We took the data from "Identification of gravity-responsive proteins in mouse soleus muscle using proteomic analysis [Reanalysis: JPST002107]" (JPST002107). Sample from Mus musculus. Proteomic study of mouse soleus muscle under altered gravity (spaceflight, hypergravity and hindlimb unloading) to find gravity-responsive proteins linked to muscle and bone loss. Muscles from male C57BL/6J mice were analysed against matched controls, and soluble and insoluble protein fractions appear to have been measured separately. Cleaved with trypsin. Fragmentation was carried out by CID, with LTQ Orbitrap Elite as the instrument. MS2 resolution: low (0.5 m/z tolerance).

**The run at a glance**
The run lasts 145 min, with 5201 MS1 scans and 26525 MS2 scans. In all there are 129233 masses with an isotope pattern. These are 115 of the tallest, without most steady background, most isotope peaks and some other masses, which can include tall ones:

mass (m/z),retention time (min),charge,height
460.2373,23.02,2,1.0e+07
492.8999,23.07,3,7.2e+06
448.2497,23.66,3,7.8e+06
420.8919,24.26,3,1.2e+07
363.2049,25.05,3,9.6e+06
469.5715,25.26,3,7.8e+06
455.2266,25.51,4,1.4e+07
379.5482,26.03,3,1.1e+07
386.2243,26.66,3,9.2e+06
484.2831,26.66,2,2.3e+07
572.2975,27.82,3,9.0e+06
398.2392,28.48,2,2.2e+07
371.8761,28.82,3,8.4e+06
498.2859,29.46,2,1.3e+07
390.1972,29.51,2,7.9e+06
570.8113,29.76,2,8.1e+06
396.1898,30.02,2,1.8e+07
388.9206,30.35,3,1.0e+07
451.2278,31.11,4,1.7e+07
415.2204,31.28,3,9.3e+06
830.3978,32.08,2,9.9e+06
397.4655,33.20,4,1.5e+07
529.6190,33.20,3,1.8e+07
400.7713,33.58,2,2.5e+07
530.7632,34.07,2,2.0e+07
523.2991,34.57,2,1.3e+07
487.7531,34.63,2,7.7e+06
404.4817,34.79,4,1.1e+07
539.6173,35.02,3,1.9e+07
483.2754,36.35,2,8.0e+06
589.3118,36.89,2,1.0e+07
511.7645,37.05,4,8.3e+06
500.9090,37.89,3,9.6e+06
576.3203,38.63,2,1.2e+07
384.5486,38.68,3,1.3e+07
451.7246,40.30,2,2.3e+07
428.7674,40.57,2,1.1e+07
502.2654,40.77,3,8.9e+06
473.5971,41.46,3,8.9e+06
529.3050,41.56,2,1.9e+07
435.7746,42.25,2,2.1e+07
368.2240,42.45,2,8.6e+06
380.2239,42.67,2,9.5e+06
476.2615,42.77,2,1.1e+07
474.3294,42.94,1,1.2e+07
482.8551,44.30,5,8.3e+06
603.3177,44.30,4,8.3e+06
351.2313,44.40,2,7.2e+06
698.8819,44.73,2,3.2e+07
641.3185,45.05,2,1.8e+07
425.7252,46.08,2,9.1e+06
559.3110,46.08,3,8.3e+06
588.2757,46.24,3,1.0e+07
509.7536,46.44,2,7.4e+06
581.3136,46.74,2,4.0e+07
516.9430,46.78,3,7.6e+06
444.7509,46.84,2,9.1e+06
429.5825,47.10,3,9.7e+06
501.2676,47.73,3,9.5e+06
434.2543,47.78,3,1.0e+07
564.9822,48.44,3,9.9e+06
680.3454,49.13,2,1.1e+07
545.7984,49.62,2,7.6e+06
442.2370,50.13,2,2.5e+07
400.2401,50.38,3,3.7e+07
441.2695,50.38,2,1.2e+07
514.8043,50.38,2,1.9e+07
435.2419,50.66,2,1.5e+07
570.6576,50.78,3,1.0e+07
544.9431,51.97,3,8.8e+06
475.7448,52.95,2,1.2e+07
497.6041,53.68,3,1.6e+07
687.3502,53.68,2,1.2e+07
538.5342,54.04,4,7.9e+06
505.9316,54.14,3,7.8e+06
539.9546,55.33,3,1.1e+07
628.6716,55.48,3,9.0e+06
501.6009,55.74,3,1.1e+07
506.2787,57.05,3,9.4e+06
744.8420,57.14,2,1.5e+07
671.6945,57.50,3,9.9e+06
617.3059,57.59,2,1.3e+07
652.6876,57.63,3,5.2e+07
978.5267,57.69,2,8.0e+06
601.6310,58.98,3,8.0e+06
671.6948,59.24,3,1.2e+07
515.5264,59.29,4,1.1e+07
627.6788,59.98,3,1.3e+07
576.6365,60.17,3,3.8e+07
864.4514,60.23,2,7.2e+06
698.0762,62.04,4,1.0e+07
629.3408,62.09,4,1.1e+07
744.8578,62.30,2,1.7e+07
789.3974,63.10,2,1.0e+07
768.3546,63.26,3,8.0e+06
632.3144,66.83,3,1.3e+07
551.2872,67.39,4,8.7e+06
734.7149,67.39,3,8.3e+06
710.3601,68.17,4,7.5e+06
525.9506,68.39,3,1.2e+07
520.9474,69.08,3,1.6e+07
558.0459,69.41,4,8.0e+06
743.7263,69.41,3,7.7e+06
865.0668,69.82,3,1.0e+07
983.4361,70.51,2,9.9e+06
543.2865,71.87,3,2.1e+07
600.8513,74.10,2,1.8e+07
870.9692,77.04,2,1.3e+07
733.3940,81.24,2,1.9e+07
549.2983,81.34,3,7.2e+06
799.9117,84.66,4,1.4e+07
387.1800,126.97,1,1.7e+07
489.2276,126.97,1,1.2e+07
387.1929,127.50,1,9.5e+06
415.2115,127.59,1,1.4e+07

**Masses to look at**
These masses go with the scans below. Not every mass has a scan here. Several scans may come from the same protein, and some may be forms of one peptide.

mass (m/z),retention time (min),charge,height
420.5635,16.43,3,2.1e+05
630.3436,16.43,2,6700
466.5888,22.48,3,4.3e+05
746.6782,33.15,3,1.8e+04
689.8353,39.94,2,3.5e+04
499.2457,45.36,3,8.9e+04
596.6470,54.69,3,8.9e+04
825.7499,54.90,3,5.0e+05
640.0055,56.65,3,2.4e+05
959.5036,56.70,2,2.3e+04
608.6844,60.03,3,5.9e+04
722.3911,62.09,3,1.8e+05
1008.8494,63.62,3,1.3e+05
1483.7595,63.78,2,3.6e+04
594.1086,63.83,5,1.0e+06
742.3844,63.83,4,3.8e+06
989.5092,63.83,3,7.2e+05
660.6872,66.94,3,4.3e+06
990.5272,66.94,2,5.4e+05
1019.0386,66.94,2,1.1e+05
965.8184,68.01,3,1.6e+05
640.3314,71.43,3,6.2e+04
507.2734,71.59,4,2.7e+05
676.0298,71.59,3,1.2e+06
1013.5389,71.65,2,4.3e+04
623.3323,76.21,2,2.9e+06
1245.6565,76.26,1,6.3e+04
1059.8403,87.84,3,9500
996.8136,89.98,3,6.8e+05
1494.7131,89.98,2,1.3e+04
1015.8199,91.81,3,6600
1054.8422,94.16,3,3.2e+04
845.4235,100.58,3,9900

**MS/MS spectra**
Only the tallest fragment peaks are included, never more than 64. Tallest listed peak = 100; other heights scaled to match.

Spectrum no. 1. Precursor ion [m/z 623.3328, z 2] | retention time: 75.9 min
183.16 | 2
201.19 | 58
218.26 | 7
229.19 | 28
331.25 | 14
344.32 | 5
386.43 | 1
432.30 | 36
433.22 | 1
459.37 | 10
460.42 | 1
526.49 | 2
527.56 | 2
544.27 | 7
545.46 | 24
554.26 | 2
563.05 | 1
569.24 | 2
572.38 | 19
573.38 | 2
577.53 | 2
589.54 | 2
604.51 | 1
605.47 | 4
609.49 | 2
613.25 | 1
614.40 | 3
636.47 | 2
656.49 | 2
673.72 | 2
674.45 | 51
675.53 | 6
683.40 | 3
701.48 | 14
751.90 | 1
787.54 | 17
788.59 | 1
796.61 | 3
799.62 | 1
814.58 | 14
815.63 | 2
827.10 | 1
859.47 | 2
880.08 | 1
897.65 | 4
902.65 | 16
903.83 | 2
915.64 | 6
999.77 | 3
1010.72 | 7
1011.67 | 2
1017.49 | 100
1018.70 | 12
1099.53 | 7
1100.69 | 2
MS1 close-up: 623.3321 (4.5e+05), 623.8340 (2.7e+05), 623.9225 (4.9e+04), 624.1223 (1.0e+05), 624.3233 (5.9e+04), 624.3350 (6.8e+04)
Peak annotations:
218.26,y2
331.25,y3
432.30,y4
545.46,y5
674.45,y6
787.54,y7
902.65,y8
1017.49,y9
229.19,b2
344.32,b3
459.37,b4
572.38,b5
701.48,b6
814.58,b7
915.64,b8
1099.53,b10
527.56,y5-H2O
656.49,y6-H2O
999.77,y9-H2O
554.26,b5-H2O
683.40,b6-H2O
796.61,b7-H2O
897.65,b8-H2O
1010.72,b9-H2O
201.19,a2
544.27,a5
614.40,precursor-H2O²⁺
433.22,y4 iso1
460.42,b4 iso1
573.38,b5 iso1
675.53,y6 iso1
788.59,y7 iso1
815.63,b7 iso1
903.83,y8 iso1
1011.67,b9-H2O iso1
1100.69,b10 iso1
Putative peptide: DIDDLELTLAK 0.99
Protein: Myosin-1 (Myh1, Q5SX40) (or a close relative)

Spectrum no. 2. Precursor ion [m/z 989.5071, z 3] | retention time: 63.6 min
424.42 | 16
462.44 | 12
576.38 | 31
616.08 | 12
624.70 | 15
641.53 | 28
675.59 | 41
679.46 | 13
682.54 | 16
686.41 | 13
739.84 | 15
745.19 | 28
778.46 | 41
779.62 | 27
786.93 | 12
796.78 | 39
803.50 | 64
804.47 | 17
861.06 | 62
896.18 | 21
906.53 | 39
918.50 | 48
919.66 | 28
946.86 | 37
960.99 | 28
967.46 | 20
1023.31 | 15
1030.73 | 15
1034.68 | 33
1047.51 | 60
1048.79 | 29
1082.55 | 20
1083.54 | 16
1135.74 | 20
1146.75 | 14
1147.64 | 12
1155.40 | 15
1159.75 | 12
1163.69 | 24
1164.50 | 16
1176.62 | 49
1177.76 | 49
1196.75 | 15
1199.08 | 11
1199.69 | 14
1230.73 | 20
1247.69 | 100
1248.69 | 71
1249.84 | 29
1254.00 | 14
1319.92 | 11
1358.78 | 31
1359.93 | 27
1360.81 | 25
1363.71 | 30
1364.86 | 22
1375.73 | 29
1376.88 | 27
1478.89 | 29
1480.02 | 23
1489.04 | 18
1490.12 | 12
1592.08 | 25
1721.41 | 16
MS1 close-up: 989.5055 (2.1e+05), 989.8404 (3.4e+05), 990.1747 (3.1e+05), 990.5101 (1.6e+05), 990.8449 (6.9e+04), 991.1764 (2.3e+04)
Peak annotations:
462.44,y4
576.38,y5
675.59,y6
803.50,y7
918.50,y8
1047.51,y9
1176.62,y10
1247.69,y11
1375.73,y12
745.19,y13²⁺
967.46,y17²⁺
1163.69,y20²⁺
1199.08,y21²⁺
946.86,y25³⁺
641.53,b6
778.46,b7
906.53,b8
1034.68,b9
1135.74,b10
1363.71,b12
682.54,b12²⁺
1478.89,b13
739.84,b13²⁺
796.78,b14²⁺
896.18,b16²⁺
1082.55,b19²⁺
1146.75,b20²⁺
1230.73,b11-H2O or y11-NH3
779.62,b7 iso1
804.47,y7 iso1
919.66,y8 iso1
1364.86,b12 iso1
1376.88,y12 iso1
1480.02,b13 iso1
Putative peptide: KALQEAHQQTLDDLQAEEDKVNTLTK 0.99
Protein: Myosin-1 (Myh1, Q5SX40) (or a close relative)

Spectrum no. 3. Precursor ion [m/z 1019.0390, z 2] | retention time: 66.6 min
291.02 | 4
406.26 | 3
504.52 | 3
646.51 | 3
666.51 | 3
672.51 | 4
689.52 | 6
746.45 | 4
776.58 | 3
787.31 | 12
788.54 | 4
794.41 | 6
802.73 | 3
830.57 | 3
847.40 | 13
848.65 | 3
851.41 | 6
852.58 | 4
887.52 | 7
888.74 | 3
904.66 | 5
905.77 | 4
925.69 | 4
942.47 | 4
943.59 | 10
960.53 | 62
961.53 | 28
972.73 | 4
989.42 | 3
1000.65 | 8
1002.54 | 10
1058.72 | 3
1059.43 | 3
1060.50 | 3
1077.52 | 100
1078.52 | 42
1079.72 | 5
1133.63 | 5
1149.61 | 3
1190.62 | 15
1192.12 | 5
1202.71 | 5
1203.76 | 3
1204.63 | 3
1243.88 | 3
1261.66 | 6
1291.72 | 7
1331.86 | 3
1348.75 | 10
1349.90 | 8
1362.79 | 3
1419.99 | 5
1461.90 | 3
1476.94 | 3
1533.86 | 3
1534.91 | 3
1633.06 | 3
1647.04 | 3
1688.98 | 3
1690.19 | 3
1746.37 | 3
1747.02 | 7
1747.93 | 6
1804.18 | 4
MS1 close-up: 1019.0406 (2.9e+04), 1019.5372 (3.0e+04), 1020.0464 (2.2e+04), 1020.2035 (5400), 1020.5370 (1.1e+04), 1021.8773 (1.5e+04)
Peak annotations:
406.26,y3
666.51,y5
794.41,y6
851.41,y7
1077.52,y9
1190.62,y10
1261.66,y11
1348.75,y12
1533.86,y14
689.52,b6
776.58,b7
847.40,b8
960.53,b9
1747.02,b16
1059.43,y9-H2O
672.51,b6-NH3
830.57,b8-NH3
942.47,b9-H2O
943.59,b9-NH3
852.58,y7 iso1
961.53,b9 iso1
1078.52,y9 iso1
1349.90,y12 iso1
1534.91,y14 iso1
1747.93,b16 iso1
Putative peptide: YKVLNASAIPEGQFIDSK[Carbamidomethyl] 0.45 / YKVLNASAIPEGQFID[Carbamidomethyl]SK 0.20 / YKVLNASAIPE[Carbamidomethyl]GQFIDSK 0.05 / another sequence or form 0.30
Protein: Myosin-1 (Myh1, Q5SX40) (or a close relative), if the peptide is right

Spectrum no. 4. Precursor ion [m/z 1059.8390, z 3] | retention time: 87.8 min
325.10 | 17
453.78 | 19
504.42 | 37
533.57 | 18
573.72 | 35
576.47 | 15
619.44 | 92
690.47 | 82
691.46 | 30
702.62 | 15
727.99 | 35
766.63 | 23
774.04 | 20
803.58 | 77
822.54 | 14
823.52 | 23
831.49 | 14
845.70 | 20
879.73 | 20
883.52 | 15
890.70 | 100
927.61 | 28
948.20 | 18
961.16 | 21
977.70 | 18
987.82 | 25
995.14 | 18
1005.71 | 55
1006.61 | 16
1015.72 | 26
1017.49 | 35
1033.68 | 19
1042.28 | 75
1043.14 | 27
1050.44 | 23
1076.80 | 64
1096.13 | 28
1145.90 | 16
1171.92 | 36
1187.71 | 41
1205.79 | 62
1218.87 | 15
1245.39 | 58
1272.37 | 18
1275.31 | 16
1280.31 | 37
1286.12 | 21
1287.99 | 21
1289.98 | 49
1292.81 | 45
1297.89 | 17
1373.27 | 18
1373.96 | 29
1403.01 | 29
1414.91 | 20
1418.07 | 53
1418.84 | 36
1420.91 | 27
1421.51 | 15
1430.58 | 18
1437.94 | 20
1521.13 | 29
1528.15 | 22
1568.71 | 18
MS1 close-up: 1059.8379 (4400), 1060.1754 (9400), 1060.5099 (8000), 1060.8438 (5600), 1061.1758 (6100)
Peak annotations:
504.42,y4
619.44,y5
803.58,y7
890.70,y8
1005.71,y9
1076.80,y10
1205.79,y11
1292.81,y12
1420.91,y13
1289.98,b11
1418.07,b12
879.73,b15²⁺
1280.31,b23²⁺
1373.27,b25²⁺
1437.94,b26²⁺
1050.44,y19-H2O²⁺
1033.68,a9
690.47,y6 or b6
1006.61,y9 iso1
Putative peptide: M[Oxidation]VALMQEKNDLQLQVQSEADSLADAEER 0.75 / MVALM[Oxidation]QEKNDLQLQVQSEADSLADAEER 0.20
Protein: Myosin-1 (Myh1, Q5SX40)

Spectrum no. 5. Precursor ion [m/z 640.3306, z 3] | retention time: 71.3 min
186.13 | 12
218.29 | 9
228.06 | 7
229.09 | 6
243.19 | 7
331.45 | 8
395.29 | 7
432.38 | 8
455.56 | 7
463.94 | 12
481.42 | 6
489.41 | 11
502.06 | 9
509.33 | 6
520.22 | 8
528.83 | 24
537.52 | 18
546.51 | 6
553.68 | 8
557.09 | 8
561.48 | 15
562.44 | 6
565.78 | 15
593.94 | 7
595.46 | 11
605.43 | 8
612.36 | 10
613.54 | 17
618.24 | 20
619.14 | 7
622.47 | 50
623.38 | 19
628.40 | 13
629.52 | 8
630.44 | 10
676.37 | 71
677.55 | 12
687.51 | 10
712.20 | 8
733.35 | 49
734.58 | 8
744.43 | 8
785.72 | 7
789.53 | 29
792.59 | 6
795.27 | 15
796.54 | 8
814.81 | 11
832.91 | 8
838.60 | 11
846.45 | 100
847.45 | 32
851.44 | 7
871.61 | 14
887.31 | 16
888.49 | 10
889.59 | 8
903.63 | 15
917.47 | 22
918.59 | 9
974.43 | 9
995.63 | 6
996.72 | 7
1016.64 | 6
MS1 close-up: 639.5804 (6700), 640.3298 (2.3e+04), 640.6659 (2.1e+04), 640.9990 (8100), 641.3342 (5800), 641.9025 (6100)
Peak annotations:
218.29,y2
331.45,y3
432.38,y4
561.48,y5
676.37,y6
789.53,y7
395.29,y7²⁺
846.45,y8
917.47,y9
613.54,b5
871.61,b7
502.06,b8²⁺
537.52,b9²⁺
565.78,b10²⁺
622.47,b11²⁺
744.43,b13²⁺
795.27,b14²⁺
851.44,b15²⁺
887.31,b16²⁺
595.46,b5-H2O
562.44,y5 iso1
677.55,y6 iso1
847.45,y8 iso1
918.59,y9 iso1
Putative peptide: [Carbamidomethyl]-VKNLTEEMAGLDETIAK 0.30 / VK[Carbamidomethyl]NLTEEMAGLDETIAK 0.20 / VKNLTEEM[Carbamidomethyl]AGLDETIAK 0.10 / another sequence or form 0.40
Protein: Myosin-1 (Myh1, Q5SX40) (or a close relative), if the peptide is right

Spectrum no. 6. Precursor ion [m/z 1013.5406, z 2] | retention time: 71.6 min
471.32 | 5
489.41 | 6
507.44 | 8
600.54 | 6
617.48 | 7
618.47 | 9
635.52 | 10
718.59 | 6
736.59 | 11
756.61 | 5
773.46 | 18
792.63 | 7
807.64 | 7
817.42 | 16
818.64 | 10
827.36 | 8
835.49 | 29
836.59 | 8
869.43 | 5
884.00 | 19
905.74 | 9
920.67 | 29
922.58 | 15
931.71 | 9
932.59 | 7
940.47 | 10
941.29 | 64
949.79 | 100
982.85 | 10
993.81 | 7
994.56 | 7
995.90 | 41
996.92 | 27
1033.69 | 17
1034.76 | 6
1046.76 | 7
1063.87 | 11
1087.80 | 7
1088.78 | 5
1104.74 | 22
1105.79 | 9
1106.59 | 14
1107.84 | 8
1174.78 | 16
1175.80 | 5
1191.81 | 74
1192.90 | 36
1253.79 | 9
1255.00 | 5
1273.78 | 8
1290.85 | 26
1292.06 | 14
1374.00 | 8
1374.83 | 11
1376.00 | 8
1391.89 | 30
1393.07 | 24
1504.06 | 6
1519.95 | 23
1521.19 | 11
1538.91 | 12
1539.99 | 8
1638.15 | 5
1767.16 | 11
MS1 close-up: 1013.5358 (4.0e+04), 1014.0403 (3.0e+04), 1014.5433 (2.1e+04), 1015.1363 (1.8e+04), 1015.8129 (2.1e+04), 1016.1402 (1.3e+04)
Peak annotations:
773.46,y6
920.67,y7
1033.69,y8
1104.74,y9
1191.81,y10
1290.85,y11
1391.89,y12
1519.95,y13
949.79,y17²⁺
507.44,b5
635.52,b6
736.59,b7
835.49,b8
922.58,b9
1106.59,b11
1253.79,b12
1538.91,b14
471.32,y4-NH3
600.54,y5-NH3
756.61,y6-NH3
1087.80,y9-NH3
1174.78,y10-NH3
1273.78,y11-NH3
1374.83,y12-NH3
489.41,b5-H2O
618.47,b6-NH3
718.59,b7-H2O
817.42,b8-H2O
807.64,a8
836.59,b8 iso1
1034.76,y8 iso1
1105.79,y9 iso1
1175.80,y10-NH3 iso1
1192.90,y10 iso1
1376.00,y12-NH3 iso1
1393.07,y12 iso1
1539.99,b14 iso1
Putative peptide: KGSSFQTVSALFRENLNK 0.99
Protein: Myosin-1 (Myh1, Q5SX40) (or a close relative)

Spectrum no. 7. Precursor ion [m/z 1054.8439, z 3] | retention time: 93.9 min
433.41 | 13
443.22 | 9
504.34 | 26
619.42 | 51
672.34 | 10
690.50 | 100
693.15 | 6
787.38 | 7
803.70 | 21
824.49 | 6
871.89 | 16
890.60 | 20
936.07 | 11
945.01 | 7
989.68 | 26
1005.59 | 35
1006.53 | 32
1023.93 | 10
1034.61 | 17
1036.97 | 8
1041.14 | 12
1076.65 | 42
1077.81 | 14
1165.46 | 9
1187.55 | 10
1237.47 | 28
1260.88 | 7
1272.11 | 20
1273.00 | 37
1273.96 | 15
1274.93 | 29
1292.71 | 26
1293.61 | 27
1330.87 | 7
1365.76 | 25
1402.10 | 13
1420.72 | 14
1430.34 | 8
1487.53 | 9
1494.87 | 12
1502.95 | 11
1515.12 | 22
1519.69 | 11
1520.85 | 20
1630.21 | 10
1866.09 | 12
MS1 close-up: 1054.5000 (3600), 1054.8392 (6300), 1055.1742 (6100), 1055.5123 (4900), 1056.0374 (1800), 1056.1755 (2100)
Peak annotations:
433.41,y3
504.34,y4
619.42,y5
690.50,y6
890.60,y8
1005.59,y9
1076.65,y10
1292.71,y12
1420.72,y13
1519.69,y14
945.01,y17²⁺
787.38,y21³⁺
1402.10,b12
1515.12,b13
871.89,b15²⁺
1272.11,b23²⁺
672.34,y6-H2O
1187.55,y11-H2O
1034.61,b18-H2O²⁺
803.70,y7 or b7
1077.81,y10 iso1
Putative peptide: MVALMQEKNDLQLQVQSEADSLADAEER picked at isotope +1 0.80 / MVALMQEKN[Deamidated]DLQLQVQSEADSLADAEER 0.05 / another sequence or form 0.15
Protein: Myosin-1 (Myh1, Q5SX40)

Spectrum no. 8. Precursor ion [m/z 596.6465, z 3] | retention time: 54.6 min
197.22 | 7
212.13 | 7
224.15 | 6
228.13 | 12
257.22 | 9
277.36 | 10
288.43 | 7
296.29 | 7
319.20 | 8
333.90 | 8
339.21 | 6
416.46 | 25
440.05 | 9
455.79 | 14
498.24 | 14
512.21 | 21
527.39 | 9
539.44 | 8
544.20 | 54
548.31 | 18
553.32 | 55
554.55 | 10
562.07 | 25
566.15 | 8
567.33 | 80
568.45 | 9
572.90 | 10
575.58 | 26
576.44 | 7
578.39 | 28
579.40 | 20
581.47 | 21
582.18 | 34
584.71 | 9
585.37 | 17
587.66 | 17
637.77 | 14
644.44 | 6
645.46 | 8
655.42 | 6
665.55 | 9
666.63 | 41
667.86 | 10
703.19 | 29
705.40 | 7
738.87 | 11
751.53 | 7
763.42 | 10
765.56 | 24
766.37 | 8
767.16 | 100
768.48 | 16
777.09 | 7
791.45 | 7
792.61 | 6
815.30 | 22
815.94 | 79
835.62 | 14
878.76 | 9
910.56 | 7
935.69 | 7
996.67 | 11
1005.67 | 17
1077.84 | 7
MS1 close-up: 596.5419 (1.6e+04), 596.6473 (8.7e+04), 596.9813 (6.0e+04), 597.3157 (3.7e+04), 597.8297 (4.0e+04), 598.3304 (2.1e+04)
Peak annotations:
288.43,y2
416.46,y3
553.32,y4
277.36,y4²⁺
666.63,y5
333.90,y5²⁺
765.56,y6
878.76,y7
440.05,y7²⁺
572.90,y9²⁺
637.77,y10²⁺
703.19,y11²⁺
738.87,y12²⁺
767.16,y13²⁺
544.20,y14³⁺
644.44,b6
910.56,b8
455.79,b8²⁺
562.07,b10²⁺
763.42,b7-H2O
228.13,a2
766.37,y6 iso1
Putative peptide: [Carbamidomethyl]-TPGAMEHELVLHQLR 0.80 / another sequence or form 0.20
Protein: Myosin-1 (Myh1, Q5SX40) (or a close relative), if the peptide is right

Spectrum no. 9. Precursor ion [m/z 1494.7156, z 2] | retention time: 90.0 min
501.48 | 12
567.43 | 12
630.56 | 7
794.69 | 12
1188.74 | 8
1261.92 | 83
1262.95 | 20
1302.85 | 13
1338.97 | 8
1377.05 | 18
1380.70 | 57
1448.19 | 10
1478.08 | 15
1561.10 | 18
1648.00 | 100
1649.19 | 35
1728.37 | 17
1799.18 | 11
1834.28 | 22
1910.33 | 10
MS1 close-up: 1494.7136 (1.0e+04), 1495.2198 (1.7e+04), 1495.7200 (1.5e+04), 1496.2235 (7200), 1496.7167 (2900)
Peak annotations:
501.48,y4
1261.92,y10
1377.05,y11
1561.10,y13
1648.00,y14
1834.28,y16
1799.18,b17
567.43,b5-NH3
794.69,b7-NH3
1910.33,b18-H2O
1262.95,y10 iso1
1649.19,y14 iso1
Putative peptide: NDLQLQVQSEADSLADAEERC[Carbamidomethyl]DQLIK 0.90
Protein: Myosin-1 (Myh1, Q5SX40)

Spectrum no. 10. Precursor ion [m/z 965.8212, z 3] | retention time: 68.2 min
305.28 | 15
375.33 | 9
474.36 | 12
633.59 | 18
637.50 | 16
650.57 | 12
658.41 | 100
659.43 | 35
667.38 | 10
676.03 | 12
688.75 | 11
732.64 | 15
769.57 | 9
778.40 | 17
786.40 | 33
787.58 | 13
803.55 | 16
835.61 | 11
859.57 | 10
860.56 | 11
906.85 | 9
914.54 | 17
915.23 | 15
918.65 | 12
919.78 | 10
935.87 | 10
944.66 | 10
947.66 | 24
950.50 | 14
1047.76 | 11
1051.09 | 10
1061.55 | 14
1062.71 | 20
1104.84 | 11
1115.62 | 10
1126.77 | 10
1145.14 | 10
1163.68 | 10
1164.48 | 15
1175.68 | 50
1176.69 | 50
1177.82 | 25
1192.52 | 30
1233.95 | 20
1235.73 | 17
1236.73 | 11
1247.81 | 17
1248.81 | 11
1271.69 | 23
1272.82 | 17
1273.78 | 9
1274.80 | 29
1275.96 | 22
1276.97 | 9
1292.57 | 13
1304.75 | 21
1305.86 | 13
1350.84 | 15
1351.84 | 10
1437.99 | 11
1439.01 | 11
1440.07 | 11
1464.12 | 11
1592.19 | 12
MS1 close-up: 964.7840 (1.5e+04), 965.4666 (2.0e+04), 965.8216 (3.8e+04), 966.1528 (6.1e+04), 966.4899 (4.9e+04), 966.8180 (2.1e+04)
Peak annotations: none
Putative peptide: no reliable match

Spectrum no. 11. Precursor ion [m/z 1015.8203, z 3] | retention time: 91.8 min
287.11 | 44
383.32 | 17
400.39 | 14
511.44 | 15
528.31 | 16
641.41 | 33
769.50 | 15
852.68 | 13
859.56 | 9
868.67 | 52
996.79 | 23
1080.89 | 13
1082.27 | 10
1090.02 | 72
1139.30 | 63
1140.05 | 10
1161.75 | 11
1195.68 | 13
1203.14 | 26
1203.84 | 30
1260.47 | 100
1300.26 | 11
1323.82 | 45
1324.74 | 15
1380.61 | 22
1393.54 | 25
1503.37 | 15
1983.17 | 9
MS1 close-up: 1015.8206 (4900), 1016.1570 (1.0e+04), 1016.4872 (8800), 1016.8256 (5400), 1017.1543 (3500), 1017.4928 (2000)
Peak annotations:
1139.30,y20²⁺
1203.14,y21²⁺
1323.82,y23²⁺
287.11,b2
400.39,b3
528.31,b4
641.41,b5
769.50,b6
868.67,b7
996.79,b8
1393.54,b24²⁺
1080.89,y19-H2O²⁺
383.32,b3-NH3
511.44,b4-NH3
1195.68,b10-NH3
1380.61,y24²⁺ or b12-H2O
Putative peptide: [Carbamidomethyl]-NDLQLQVQSEADSLADAEERC[Carbamidomethyl]DQLIK 0.40 / another sequence or form 0.60
Protein: Myosin-1 (Myh1, Q5SX40), if the peptide is right

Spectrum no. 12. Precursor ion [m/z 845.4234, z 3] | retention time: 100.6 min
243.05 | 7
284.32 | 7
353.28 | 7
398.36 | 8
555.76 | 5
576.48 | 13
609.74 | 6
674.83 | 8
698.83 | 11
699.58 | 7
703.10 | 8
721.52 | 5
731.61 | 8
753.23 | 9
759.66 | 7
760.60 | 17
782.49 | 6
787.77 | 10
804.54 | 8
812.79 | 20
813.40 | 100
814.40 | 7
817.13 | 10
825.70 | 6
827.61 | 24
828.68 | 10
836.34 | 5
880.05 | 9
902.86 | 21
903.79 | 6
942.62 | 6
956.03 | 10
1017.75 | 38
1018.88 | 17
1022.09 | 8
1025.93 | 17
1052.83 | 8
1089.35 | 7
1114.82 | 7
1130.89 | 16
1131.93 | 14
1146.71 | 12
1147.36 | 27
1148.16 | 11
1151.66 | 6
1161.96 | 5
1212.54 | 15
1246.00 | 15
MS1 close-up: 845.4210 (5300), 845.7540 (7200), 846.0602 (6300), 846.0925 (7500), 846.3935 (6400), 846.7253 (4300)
Peak annotations:
787.77,y7
902.86,y8
1017.75,y9
1130.89,y10
1246.00,y11
1089.35,y18²⁺
1146.71,y19²⁺
703.10,b11²⁺
759.66,b12²⁺
817.13,b13²⁺
903.79,y8 iso1
1018.88,y9 iso1
1131.93,y10 iso1
Putative peptide: LEDEC[Carbamidomethyl]SELK[Carbamidomethyl]KDIDDLELTLAK 0.35 / LEDEC[Carbamidomethyl]SELKK[Carbamidomethyl]DIDDLELTLAK 0.25 / another sequence or form 0.40
Protein: Myosin-1 (Myh1, Q5SX40) (or a close relative), if the peptide is right

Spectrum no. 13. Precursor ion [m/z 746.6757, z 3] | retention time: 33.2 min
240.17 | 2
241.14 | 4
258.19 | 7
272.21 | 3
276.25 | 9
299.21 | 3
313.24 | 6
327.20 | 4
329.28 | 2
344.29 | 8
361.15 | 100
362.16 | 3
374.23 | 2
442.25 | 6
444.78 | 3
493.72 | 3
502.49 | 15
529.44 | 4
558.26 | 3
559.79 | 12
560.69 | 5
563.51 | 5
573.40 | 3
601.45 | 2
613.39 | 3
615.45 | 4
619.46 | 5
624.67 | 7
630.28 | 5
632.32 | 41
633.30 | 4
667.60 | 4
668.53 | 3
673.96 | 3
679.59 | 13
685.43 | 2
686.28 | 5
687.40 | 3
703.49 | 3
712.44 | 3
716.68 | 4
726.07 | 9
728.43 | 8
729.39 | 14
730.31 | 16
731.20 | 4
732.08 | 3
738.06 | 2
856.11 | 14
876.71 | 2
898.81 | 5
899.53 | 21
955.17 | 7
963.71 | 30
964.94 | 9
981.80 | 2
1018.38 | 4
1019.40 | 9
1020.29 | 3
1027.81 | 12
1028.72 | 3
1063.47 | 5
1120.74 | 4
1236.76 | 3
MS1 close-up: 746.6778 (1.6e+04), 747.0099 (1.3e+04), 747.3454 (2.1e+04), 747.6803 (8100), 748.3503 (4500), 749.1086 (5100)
Peak annotations:
276.25,y2
632.32,y5
444.78,y7²⁺
502.49,y8²⁺
559.79,y9²⁺
673.96,y11²⁺
963.71,y16²⁺
1027.81,y17²⁺
313.24,b3
442.25,b4
630.28,b6
258.19,y2-H2O
613.39,b6-NH3
633.30,y5 iso1
Putative peptide: LAQESTM[Oxidation]DVEN[Deamidated]DKQQLDEK 0.60 / LAQESTM[Oxidation]DVENDKQQ[Deamidated]LDEK 0.30 / LAQESTM[Oxidation]DVENDKQ[Deamidated]QLDEK 0.05
Protein: Myosin-1 (Myh1, Q5SX40)

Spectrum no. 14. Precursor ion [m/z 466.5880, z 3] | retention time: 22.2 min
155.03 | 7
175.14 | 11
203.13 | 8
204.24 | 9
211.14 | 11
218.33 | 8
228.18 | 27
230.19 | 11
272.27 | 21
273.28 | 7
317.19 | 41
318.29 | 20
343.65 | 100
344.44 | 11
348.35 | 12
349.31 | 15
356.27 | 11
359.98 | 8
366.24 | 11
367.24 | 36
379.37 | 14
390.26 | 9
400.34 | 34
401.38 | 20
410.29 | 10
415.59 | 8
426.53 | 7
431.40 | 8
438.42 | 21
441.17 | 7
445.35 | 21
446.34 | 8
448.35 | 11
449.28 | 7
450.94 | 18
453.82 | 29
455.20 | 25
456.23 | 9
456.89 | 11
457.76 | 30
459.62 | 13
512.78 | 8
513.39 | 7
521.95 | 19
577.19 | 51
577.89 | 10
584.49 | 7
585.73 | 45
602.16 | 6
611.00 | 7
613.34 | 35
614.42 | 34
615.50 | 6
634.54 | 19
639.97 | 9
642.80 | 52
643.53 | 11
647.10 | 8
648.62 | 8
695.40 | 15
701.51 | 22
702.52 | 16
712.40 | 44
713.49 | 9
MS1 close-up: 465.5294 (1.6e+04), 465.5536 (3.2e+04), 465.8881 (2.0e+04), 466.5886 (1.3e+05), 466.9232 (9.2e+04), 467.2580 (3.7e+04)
Peak annotations:
175.14,y1
272.27,y2
400.34,y3
343.65,y5²⁺
457.76,y7²⁺
521.95,y8²⁺
585.73,y9²⁺
642.80,y10²⁺
228.18,b2
356.27,b3
712.40,b6
211.14,b2-NH3
713.49,b6 iso1
Putative peptide: INQQLDTK[Carbamidomethyl]QPR 0.55 / INQQLD[Carbamidomethyl]TKQPR 0.10 / another sequence or form 0.35
Protein: Myosin-1 (Myh1, Q5SX40) (or a close relative), if the peptide is right

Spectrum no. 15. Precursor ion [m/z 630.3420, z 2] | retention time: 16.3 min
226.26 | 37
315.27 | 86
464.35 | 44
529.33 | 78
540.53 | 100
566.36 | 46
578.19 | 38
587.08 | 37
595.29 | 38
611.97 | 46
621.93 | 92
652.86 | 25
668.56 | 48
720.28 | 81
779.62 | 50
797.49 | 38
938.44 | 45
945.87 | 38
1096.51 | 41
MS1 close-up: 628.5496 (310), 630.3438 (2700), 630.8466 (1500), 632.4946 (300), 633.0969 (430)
Peak annotations:
315.27,y3
540.53,y5
668.56,y6
529.33,y9²⁺
587.08,y10²⁺
464.35,b4
720.28,b6
Putative peptide: SN[Deamidated]NFQKPKPAK 0.85 / SNNFQ[Deamidated]KPKPAK 0.10
Protein: Myosin-1 (Myh1, Q5SX40) (or a close relative)

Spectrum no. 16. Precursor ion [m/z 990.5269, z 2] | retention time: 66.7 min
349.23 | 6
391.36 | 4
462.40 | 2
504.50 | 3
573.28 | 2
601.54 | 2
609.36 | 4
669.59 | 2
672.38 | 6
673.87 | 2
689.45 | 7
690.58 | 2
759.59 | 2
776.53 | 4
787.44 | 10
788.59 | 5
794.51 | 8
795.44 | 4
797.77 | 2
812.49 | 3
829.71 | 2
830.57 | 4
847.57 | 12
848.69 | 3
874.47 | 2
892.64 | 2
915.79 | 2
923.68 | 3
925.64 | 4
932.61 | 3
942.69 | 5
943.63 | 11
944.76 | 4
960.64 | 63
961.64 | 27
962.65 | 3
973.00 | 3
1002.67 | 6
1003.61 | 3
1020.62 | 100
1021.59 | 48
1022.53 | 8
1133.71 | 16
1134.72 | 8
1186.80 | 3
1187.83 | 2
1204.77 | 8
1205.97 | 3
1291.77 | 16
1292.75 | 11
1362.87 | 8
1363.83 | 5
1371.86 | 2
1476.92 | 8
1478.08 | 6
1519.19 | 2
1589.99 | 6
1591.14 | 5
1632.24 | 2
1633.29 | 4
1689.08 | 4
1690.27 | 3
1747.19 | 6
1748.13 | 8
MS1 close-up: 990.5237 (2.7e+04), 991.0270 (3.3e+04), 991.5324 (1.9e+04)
Peak annotations:
349.23,y3
462.40,y4
609.36,y5
794.51,y7
923.68,y8
1020.62,y9
1133.71,y10
1204.77,y11
1291.77,y12
1362.87,y13
1476.92,y14
1589.99,y15
1689.08,y16
391.36,b3
504.50,b4
689.45,b6
847.57,b8
960.64,b9
1371.86,b13
1002.67,y9-H2O
601.54,b5-NH3
672.38,b6-NH3
759.59,b7-NH3
830.57,b8-NH3
942.69,b9-H2O
943.63,b9-NH3
932.61,a9
690.58,b6 iso1
795.44,y7 iso1
848.69,b8 iso1
944.76,b9-NH3 iso1
961.64,b9 iso1
1021.59,y9 iso1
1134.72,y10 iso1
1205.97,y11 iso1
1292.75,y12 iso1
1363.83,y13 iso1
1478.08,y14 iso1
1591.14,y15 iso1
1690.27,y16 iso1
Putative peptide: YKVLNASAIPEGQFIDSK 0.99
Protein: Myosin-1 (Myh1, Q5SX40) (or a close relative)

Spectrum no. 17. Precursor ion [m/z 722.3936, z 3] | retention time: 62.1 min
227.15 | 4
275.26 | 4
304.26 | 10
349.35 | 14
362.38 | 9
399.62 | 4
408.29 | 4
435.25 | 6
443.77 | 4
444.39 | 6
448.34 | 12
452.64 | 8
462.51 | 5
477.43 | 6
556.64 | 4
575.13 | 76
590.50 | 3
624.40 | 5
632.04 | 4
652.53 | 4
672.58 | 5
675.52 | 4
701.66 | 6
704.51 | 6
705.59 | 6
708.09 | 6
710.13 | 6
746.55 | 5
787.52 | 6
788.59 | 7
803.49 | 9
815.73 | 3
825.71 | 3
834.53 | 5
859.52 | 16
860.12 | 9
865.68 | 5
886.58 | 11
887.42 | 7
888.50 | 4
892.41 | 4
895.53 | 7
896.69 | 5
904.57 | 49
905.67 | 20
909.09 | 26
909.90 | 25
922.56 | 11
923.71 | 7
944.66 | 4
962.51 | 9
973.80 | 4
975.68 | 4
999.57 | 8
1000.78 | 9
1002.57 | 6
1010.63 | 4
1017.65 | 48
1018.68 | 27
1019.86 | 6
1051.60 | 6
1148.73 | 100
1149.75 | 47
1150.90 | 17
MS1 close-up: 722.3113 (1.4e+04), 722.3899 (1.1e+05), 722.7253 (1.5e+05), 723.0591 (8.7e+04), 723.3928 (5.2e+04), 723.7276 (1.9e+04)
Peak annotations:
275.26,y2
362.38,y3
477.43,y4
590.50,y5
865.68,y7
922.56,y8
1051.60,y9
1148.73,y10
575.13,y10²⁺
859.52,y16²⁺
909.09,y17²⁺
349.35,b2
448.34,b3
675.52,b5
746.55,b6
904.57,b8
1017.65,b9
788.59,b14²⁺
886.58,b8-H2O
887.42,b8-H2O iso1
905.67,b8 iso1
923.71,y8 iso1
1018.68,b9 iso1
1149.75,y10 iso1
Putative peptide: [Carbamidomethyl]-YKVLNASAIPEGQFIDSKK 0.60 / YK[Carbamidomethyl]VLNASAIPEGQFIDSKK 0.15 / another sequence or form 0.25
Protein: Myosin-1 (Myh1, Q5SX40) (or a close relative), if the peptide is right

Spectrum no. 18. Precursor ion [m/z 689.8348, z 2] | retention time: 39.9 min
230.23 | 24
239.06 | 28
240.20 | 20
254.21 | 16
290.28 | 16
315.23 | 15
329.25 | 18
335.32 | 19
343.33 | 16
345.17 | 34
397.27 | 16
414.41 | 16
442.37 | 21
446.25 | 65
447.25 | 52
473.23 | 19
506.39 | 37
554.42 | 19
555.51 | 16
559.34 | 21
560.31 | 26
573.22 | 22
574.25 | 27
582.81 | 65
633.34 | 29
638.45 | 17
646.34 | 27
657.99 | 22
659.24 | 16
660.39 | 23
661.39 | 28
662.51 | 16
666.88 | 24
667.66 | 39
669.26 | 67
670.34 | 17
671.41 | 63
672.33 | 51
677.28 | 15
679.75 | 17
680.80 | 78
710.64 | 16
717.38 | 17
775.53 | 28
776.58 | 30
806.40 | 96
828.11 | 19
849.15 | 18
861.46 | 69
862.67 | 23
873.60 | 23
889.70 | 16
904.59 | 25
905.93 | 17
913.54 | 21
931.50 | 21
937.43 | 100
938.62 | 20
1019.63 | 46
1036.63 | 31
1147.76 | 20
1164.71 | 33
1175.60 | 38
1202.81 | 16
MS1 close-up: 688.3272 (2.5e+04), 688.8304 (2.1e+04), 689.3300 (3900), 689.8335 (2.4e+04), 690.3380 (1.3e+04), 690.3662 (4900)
Peak annotations:
335.32,y2
506.39,y4
669.26,y5
806.40,y6
937.43,y7
1036.63,y8
554.42,y9²⁺
1164.71,y10
582.81,y10²⁺
633.34,y11²⁺
343.33,b4
442.37,b5
573.22,b6
873.60,b8
1175.60,b11
254.21,b3-H2O
315.23,a4
414.41,a5
680.80,precursor-H2O²⁺
670.34,y5 iso1
938.62,y7 iso1
Putative peptide: LTGAVMHYGNMK[Carbamidomethyl] 0.45 / LTGAVMHYGNM[Carbamidomethyl]K 0.25 / another sequence or form 0.30
Protein: Myosin-1 (Myh1, Q5SX40) (or a close relative), if the peptide is right

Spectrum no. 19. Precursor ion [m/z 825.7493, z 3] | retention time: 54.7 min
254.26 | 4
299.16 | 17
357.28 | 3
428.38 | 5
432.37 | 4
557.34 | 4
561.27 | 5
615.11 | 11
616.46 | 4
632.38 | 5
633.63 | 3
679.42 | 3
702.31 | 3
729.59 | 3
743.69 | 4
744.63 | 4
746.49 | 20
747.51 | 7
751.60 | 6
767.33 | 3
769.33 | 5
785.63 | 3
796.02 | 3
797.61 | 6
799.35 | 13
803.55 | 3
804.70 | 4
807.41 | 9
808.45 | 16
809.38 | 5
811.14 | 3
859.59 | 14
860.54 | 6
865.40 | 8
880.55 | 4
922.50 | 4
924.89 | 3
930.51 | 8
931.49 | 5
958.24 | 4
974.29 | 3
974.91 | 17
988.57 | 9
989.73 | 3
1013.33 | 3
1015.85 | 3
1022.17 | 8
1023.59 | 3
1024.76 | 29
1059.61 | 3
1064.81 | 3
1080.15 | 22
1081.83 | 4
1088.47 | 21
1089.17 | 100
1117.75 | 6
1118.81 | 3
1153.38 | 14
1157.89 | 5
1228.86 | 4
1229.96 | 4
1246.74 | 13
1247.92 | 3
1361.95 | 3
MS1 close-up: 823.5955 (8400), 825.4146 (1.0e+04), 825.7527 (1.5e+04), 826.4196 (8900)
Peak annotations:
432.37,y4
632.38,y6
746.49,y7
859.59,y8
988.57,y9
1117.75,y10
1246.74,y11
974.91,y17²⁺
1088.47,y19²⁺
744.63,b12²⁺
865.40,b14²⁺
922.50,b15²⁺
958.24,b16²⁺
615.11,y11-H2O²⁺ or b10²⁺
747.51,y7 iso1
860.54,y8 iso1
989.73,y9 iso1
1118.81,y10 iso1
1247.92,y11 iso1
Putative peptide: IK[Carboxymethyl]EVTERAEDEEEINAELTAK 0.40 / another sequence or form 0.60
Protein: Myosin-1 (Myh1, Q5SX40) (or a close relative), if the peptide is right

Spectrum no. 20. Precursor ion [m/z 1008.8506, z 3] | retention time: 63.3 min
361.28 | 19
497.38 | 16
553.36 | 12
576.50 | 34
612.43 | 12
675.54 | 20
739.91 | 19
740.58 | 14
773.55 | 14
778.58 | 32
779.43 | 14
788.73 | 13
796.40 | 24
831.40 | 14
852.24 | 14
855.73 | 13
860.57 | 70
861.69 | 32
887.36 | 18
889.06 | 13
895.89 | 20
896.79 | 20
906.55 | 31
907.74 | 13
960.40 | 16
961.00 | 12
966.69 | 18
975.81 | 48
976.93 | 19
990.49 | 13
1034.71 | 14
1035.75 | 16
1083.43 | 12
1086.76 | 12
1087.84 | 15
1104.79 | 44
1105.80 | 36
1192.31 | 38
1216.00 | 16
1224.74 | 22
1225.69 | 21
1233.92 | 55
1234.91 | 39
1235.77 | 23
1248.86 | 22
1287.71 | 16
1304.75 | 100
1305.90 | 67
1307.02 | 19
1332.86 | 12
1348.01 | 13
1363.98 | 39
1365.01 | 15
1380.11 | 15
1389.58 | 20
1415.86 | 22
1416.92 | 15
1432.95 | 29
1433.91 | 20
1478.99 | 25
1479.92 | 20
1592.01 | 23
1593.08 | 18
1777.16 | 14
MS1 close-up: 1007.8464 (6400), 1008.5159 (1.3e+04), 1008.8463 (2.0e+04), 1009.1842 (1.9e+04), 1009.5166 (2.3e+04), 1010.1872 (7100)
Compared with scan 2, this peptide measures about 58.03 Da heavier. Recurring here: that scan's b7, b8, b9, b12, b13, b13²⁺, y5 and y6. Shifted by that mass: that scan's y7 to 861.69, y9 to 1105.80, y12 to 1433.91.
Peak annotations:
361.28,y3
576.50,y5
675.54,y6
861.69,y7
1105.80,y9
1433.91,y12
1777.16,y15
778.58,b7
906.55,b8
1034.71,b9
1248.86,b11
1363.98,b12
1478.99,b13
739.91,b13²⁺
1592.01,b14
860.57,b15²⁺
1332.86,b23²⁺
1389.58,b24²⁺
1087.84,y9-H2O
1415.86,y12-H2O
1348.01,y23-H2O²⁺
887.36,b16-H2O²⁺
889.06,y15²⁺ or b23³⁺
779.43,b7 iso1
907.74,b8 iso1
1365.01,b12 iso1
1479.92,b13 iso1
1593.08,b14 iso1
Putative peptide: KALQEAHQQTLDDLQAEEDK[Carboxymethyl]VNTLTK 0.75 / another sequence or form 0.25
Protein: Myosin-1 (Myh1, Q5SX40) (or a close relative), if the peptide is right

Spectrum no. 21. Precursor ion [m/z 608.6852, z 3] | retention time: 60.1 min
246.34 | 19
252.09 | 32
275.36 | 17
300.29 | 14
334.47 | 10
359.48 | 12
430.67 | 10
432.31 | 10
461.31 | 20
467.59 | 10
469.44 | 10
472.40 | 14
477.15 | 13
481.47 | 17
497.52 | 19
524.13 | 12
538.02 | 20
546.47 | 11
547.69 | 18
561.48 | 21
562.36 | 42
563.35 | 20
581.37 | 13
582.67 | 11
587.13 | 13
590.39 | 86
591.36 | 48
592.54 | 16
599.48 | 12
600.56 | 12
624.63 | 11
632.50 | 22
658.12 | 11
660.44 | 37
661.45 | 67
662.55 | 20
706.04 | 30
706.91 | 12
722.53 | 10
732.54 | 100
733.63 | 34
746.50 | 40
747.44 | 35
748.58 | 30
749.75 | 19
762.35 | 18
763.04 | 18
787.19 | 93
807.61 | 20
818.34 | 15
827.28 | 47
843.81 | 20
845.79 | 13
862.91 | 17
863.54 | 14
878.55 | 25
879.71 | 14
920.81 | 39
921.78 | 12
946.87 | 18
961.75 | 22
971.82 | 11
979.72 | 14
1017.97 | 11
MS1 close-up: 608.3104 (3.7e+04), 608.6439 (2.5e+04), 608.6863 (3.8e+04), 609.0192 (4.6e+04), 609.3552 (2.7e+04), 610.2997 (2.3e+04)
Peak annotations:
275.36,y2
461.31,y4
562.36,y5
661.45,y6
732.54,y7
660.44,b5
807.61,b6
878.55,b7
481.47,b8-H2O²⁺
538.02,b9-H2O²⁺
582.67,b10²⁺ or y11²⁺
563.35,y5 iso1
662.55,y6 iso1
733.63,y7 iso1
879.71,b7 iso1
Putative peptide: RVIQYFATIAVTGEKK 0.99
Protein: Myosin-1 (Myh1, Q5SX40)

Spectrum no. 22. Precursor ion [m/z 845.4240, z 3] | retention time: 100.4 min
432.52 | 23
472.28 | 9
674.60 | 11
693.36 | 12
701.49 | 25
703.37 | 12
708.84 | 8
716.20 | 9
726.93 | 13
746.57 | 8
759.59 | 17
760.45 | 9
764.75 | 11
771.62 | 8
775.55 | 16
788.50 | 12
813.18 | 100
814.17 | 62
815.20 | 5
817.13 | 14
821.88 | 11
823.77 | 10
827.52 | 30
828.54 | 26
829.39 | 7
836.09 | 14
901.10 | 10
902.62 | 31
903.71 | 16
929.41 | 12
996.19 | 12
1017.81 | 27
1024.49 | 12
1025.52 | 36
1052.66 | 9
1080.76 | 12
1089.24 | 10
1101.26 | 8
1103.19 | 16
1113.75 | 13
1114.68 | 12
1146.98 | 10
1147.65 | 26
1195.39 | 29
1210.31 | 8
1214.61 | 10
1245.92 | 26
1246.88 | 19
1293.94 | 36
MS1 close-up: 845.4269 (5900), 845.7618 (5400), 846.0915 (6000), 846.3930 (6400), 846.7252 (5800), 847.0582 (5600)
Peak annotations:
432.52,y4
674.60,y6
902.62,y8
1017.81,y9
1245.92,y11
901.10,y15²⁺
1089.24,y18²⁺
1146.98,y19²⁺
759.59,b12²⁺
817.13,b13²⁺
903.71,y8 iso1
1246.88,y11 iso1
Putative peptide: LEDEC[Carbamidomethyl]SELK[Carbamidomethyl]KDIDDLELTLAK 0.35 / LEDEC[Carbamidomethyl]SELKK[Carbamidomethyl]DIDDLELTLAK 0.25 / LEDEC[Carbamidomethyl]SELKKD[Carbamidomethyl]IDDLELTLAK 0.05 / another sequence or form 0.35
Protein: Myosin-1 (Myh1, Q5SX40) (or a close relative), if the peptide is right

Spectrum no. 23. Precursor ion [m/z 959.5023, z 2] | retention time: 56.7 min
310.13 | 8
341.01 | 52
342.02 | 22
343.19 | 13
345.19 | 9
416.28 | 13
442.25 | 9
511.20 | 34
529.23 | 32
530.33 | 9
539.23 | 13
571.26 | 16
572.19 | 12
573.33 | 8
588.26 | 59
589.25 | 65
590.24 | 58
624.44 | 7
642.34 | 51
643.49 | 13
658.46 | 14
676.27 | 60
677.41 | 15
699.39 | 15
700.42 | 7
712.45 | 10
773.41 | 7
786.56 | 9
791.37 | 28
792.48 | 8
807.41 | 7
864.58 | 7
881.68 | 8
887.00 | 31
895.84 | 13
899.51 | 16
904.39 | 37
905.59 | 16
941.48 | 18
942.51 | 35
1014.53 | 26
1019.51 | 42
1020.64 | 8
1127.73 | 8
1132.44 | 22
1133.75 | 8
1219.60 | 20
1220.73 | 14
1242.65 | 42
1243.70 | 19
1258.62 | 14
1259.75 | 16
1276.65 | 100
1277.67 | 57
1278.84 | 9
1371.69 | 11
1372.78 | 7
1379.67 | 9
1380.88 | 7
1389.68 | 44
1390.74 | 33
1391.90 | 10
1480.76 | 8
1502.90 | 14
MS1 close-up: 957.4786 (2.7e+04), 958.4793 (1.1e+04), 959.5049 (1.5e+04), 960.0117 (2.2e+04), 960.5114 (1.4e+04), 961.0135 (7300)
Peak annotations:
310.13,y2
539.23,y4
676.27,y5
791.37,y6
904.39,y7
1019.51,y8
1132.44,y9
1219.60,y10
1276.65,y11
1389.68,y12
1502.90,y13
416.28,b4
529.23,b5
642.34,b6
699.39,b7
786.56,b8
899.51,b9
1014.53,b10
1127.73,b11
1242.65,b12
1379.67,b13
1480.76,b14
773.41,y6-H2O
1258.62,y11-H2O
1371.69,y12-H2O
511.20,b5-H2O
624.44,b6-H2O
530.33,b5 iso1
643.49,b6 iso1
677.41,y5 iso1
700.42,b7 iso1
792.48,y6 iso1
905.59,y7 iso1
1020.64,y8 iso1
1220.73,y10 iso1
1243.70,b12 iso1
1277.67,y11 iso1
1372.78,y12-H2O iso1
1390.74,y12 iso1
Putative peptide: ASEKLLGSIDIDHTQYK 0.99
Protein: Myosin-1 (Myh1, Q5SX40) (or a close relative)

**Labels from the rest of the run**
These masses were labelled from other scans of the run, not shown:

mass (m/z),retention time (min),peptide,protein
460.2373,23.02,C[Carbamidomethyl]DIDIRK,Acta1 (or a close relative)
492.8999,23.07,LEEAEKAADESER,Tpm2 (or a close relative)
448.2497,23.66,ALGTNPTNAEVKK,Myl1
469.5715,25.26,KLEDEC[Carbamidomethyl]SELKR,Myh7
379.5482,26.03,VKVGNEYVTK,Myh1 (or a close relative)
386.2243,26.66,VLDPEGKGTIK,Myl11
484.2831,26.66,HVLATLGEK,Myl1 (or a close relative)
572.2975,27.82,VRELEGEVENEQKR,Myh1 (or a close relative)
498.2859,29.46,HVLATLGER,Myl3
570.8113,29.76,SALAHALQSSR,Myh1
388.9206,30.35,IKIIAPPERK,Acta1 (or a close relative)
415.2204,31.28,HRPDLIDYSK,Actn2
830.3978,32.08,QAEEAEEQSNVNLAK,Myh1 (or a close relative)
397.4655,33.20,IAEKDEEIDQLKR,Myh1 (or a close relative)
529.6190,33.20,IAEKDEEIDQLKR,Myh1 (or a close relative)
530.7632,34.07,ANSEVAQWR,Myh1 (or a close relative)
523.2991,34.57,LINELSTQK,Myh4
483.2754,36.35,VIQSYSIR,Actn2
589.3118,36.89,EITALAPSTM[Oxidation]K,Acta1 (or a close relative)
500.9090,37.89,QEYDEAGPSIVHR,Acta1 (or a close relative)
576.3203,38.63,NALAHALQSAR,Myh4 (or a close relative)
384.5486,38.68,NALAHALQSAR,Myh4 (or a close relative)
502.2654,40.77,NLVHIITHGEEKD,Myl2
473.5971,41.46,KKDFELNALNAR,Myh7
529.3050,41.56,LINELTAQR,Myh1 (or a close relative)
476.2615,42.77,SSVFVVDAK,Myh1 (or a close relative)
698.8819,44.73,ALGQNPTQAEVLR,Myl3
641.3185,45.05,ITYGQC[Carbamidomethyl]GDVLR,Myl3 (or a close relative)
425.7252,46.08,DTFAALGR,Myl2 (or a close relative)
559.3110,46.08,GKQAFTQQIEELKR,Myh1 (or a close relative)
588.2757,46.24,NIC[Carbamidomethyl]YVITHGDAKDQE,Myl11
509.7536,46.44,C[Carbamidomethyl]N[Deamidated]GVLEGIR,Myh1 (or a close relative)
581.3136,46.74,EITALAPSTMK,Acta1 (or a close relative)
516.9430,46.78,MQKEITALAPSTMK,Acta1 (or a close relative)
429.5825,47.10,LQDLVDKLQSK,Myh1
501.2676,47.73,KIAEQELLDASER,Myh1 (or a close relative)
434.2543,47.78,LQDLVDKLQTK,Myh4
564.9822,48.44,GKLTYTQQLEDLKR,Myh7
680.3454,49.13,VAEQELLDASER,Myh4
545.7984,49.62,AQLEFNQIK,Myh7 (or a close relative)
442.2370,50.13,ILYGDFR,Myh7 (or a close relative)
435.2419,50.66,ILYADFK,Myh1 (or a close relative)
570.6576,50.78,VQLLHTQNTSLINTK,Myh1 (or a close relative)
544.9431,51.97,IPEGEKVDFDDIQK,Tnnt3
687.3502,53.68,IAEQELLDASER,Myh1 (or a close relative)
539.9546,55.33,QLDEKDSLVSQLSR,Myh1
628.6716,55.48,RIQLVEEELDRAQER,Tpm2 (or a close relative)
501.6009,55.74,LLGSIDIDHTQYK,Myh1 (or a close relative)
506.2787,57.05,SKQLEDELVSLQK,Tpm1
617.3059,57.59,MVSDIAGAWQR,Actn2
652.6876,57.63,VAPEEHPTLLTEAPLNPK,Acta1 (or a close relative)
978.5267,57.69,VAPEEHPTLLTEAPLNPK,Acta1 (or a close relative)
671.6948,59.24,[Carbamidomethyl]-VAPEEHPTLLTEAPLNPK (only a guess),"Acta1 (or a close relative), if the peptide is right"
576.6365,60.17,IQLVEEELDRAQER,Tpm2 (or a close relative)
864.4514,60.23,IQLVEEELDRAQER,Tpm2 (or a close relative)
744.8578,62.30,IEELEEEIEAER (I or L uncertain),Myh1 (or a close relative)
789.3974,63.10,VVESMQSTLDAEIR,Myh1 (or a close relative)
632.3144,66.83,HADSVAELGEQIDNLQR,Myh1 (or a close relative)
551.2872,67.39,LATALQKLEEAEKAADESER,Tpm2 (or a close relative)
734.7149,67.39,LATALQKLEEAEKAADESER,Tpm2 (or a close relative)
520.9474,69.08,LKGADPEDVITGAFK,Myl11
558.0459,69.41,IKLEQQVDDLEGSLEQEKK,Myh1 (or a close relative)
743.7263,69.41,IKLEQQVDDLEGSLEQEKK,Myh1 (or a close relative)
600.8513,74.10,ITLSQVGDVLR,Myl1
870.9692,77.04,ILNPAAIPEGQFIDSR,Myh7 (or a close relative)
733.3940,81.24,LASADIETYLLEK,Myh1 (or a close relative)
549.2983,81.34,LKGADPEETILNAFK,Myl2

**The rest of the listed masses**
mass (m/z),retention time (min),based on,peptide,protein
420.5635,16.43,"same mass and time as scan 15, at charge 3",SN[Deamidated]NFQKPKPAK (site uncertain),Myh1 (or a close relative)
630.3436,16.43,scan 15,SN[Deamidated]NFQKPKPAK (site uncertain),Myh1 (or a close relative)
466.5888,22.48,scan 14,INQQLDTK[Carbamidomethyl]QPR (uncertain),"Myh1 (or a close relative), if the peptide is right"
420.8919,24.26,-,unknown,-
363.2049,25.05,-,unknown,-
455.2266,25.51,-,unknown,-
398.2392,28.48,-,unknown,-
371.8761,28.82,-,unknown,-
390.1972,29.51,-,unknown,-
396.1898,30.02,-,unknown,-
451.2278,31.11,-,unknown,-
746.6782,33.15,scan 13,LAQESTM[Oxidation]DVEN[Deamidated]DKQQLDEK (site uncertain),Myh1
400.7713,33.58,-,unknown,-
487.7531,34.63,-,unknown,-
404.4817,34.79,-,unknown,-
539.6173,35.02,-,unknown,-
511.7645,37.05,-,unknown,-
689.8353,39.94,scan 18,LTGAVMHYGNMK[Carbamidomethyl] (only a guess),"Myh1 (or a close relative), if the peptide is right"
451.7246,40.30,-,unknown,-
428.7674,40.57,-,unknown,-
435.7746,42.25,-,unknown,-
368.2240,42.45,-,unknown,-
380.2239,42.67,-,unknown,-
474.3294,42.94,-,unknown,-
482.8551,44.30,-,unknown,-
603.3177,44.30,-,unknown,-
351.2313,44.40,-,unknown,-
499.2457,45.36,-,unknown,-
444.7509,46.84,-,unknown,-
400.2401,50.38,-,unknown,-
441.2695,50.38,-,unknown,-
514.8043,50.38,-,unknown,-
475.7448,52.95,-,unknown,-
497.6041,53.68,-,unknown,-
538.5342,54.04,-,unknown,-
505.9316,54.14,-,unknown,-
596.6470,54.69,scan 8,[Carbamidomethyl]-TPGAMEHELVLHQLR (uncertain),"Myh1 (or a close relative), if the peptide is right"
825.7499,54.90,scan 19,IK[Carboxymethyl]EVTERAEDEEEINAELTAK (only a guess),"Myh1 (or a close relative), if the peptide is right"
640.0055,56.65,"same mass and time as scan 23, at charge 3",ASEKLLGSIDIDHTQYK,Myh1 (or a close relative)
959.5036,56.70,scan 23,ASEKLLGSIDIDHTQYK,Myh1 (or a close relative)
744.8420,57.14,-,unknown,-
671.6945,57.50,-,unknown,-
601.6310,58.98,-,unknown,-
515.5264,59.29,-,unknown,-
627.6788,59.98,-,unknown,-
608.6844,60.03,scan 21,RVIQYFATIAVTGEKK,Myh1
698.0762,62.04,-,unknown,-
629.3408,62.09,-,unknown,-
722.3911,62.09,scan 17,[Carbamidomethyl]-YKVLNASAIPEGQFIDSKK (uncertain),"Myh1 (or a close relative), if the peptide is right"
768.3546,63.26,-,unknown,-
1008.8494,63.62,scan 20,KALQEAHQQTLDDLQAEEDK[Carboxymethyl]VNTLTK (uncertain),"Myh1 (or a close relative), if the peptide is right"
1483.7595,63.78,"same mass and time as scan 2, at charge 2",KALQEAHQQTLDDLQAEEDKVNTLTK,Myh1 (or a close relative)
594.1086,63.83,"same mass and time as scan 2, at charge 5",KALQEAHQQTLDDLQAEEDKVNTLTK,Myh1 (or a close relative)
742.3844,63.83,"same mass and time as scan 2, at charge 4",KALQEAHQQTLDDLQAEEDKVNTLTK,Myh1 (or a close relative)
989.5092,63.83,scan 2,KALQEAHQQTLDDLQAEEDKVNTLTK,Myh1 (or a close relative)
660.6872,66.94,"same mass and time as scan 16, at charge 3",YKVLNASAIPEGQFIDSK,Myh1 (or a close relative)
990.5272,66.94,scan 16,YKVLNASAIPEGQFIDSK,Myh1 (or a close relative)
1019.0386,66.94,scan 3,YKVLNASAIPEGQFIDSK[Carbamidomethyl] (only a guess),"Myh1 (or a close relative), if the peptide is right"
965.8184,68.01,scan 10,unknown,-
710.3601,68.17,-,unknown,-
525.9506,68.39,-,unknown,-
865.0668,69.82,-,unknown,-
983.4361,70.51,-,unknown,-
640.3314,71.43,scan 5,[Carbamidomethyl]-VKNLTEEMAGLDETIAK (only a guess),"Myh1 (or a close relative), if the peptide is right"
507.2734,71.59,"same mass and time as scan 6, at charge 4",KGSSFQTVSALFRENLNK,Myh1 (or a close relative)
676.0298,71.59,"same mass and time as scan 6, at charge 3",KGSSFQTVSALFRENLNK,Myh1 (or a close relative)
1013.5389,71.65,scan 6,KGSSFQTVSALFRENLNK,Myh1 (or a close relative)
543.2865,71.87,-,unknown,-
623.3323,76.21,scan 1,DIDDLELTLAK,Myh1 (or a close relative)
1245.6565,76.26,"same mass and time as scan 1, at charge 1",DIDDLELTLAK,Myh1 (or a close relative)
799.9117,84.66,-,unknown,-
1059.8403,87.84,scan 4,M[Oxidation]VALMQEKNDLQLQVQSEADSLADAEER (site uncertain),Myh1
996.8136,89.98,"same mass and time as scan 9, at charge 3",NDLQLQVQSEADSLADAEERC[Carbamidomethyl]DQLIK,Myh1
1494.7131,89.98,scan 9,NDLQLQVQSEADSLADAEERC[Carbamidomethyl]DQLIK,Myh1
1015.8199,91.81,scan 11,[Carbamidomethyl]-NDLQLQVQSEADSLADAEERC[Carbamidomethyl]DQLIK (only a guess),"Myh1, if the peptide is right"
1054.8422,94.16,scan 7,MVALMQEKNDLQLQVQSEADSLADAEER picked at isotope +1 (modification uncertain),Myh1
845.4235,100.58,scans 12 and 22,LEDEC[Carbamidomethyl]SELK[Carbamidomethyl]KDIDDLELTLAK (only a guess),"Myh1 (or a close relative), if the peptide is right"
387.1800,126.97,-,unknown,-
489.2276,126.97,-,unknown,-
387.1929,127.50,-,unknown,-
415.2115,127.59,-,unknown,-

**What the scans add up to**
- Scans 1, 2, 4, 6, 7, 9, 13, 15, 16, 21 and 23: 10 peptides of Myosin-1 (Myh1, Q5SX40). These scans cover residues 191-206, 563-573, 647-664, 729-746, 748-764, 884-917, 960-970, 1004-1029 and 1068-1086 of its 1942 residues. 6 of the peptides could also come from a close relative. Scans 3, 5, 8, 11, 12, 14, 17, 18, 19, 20 and 22 may belong here too.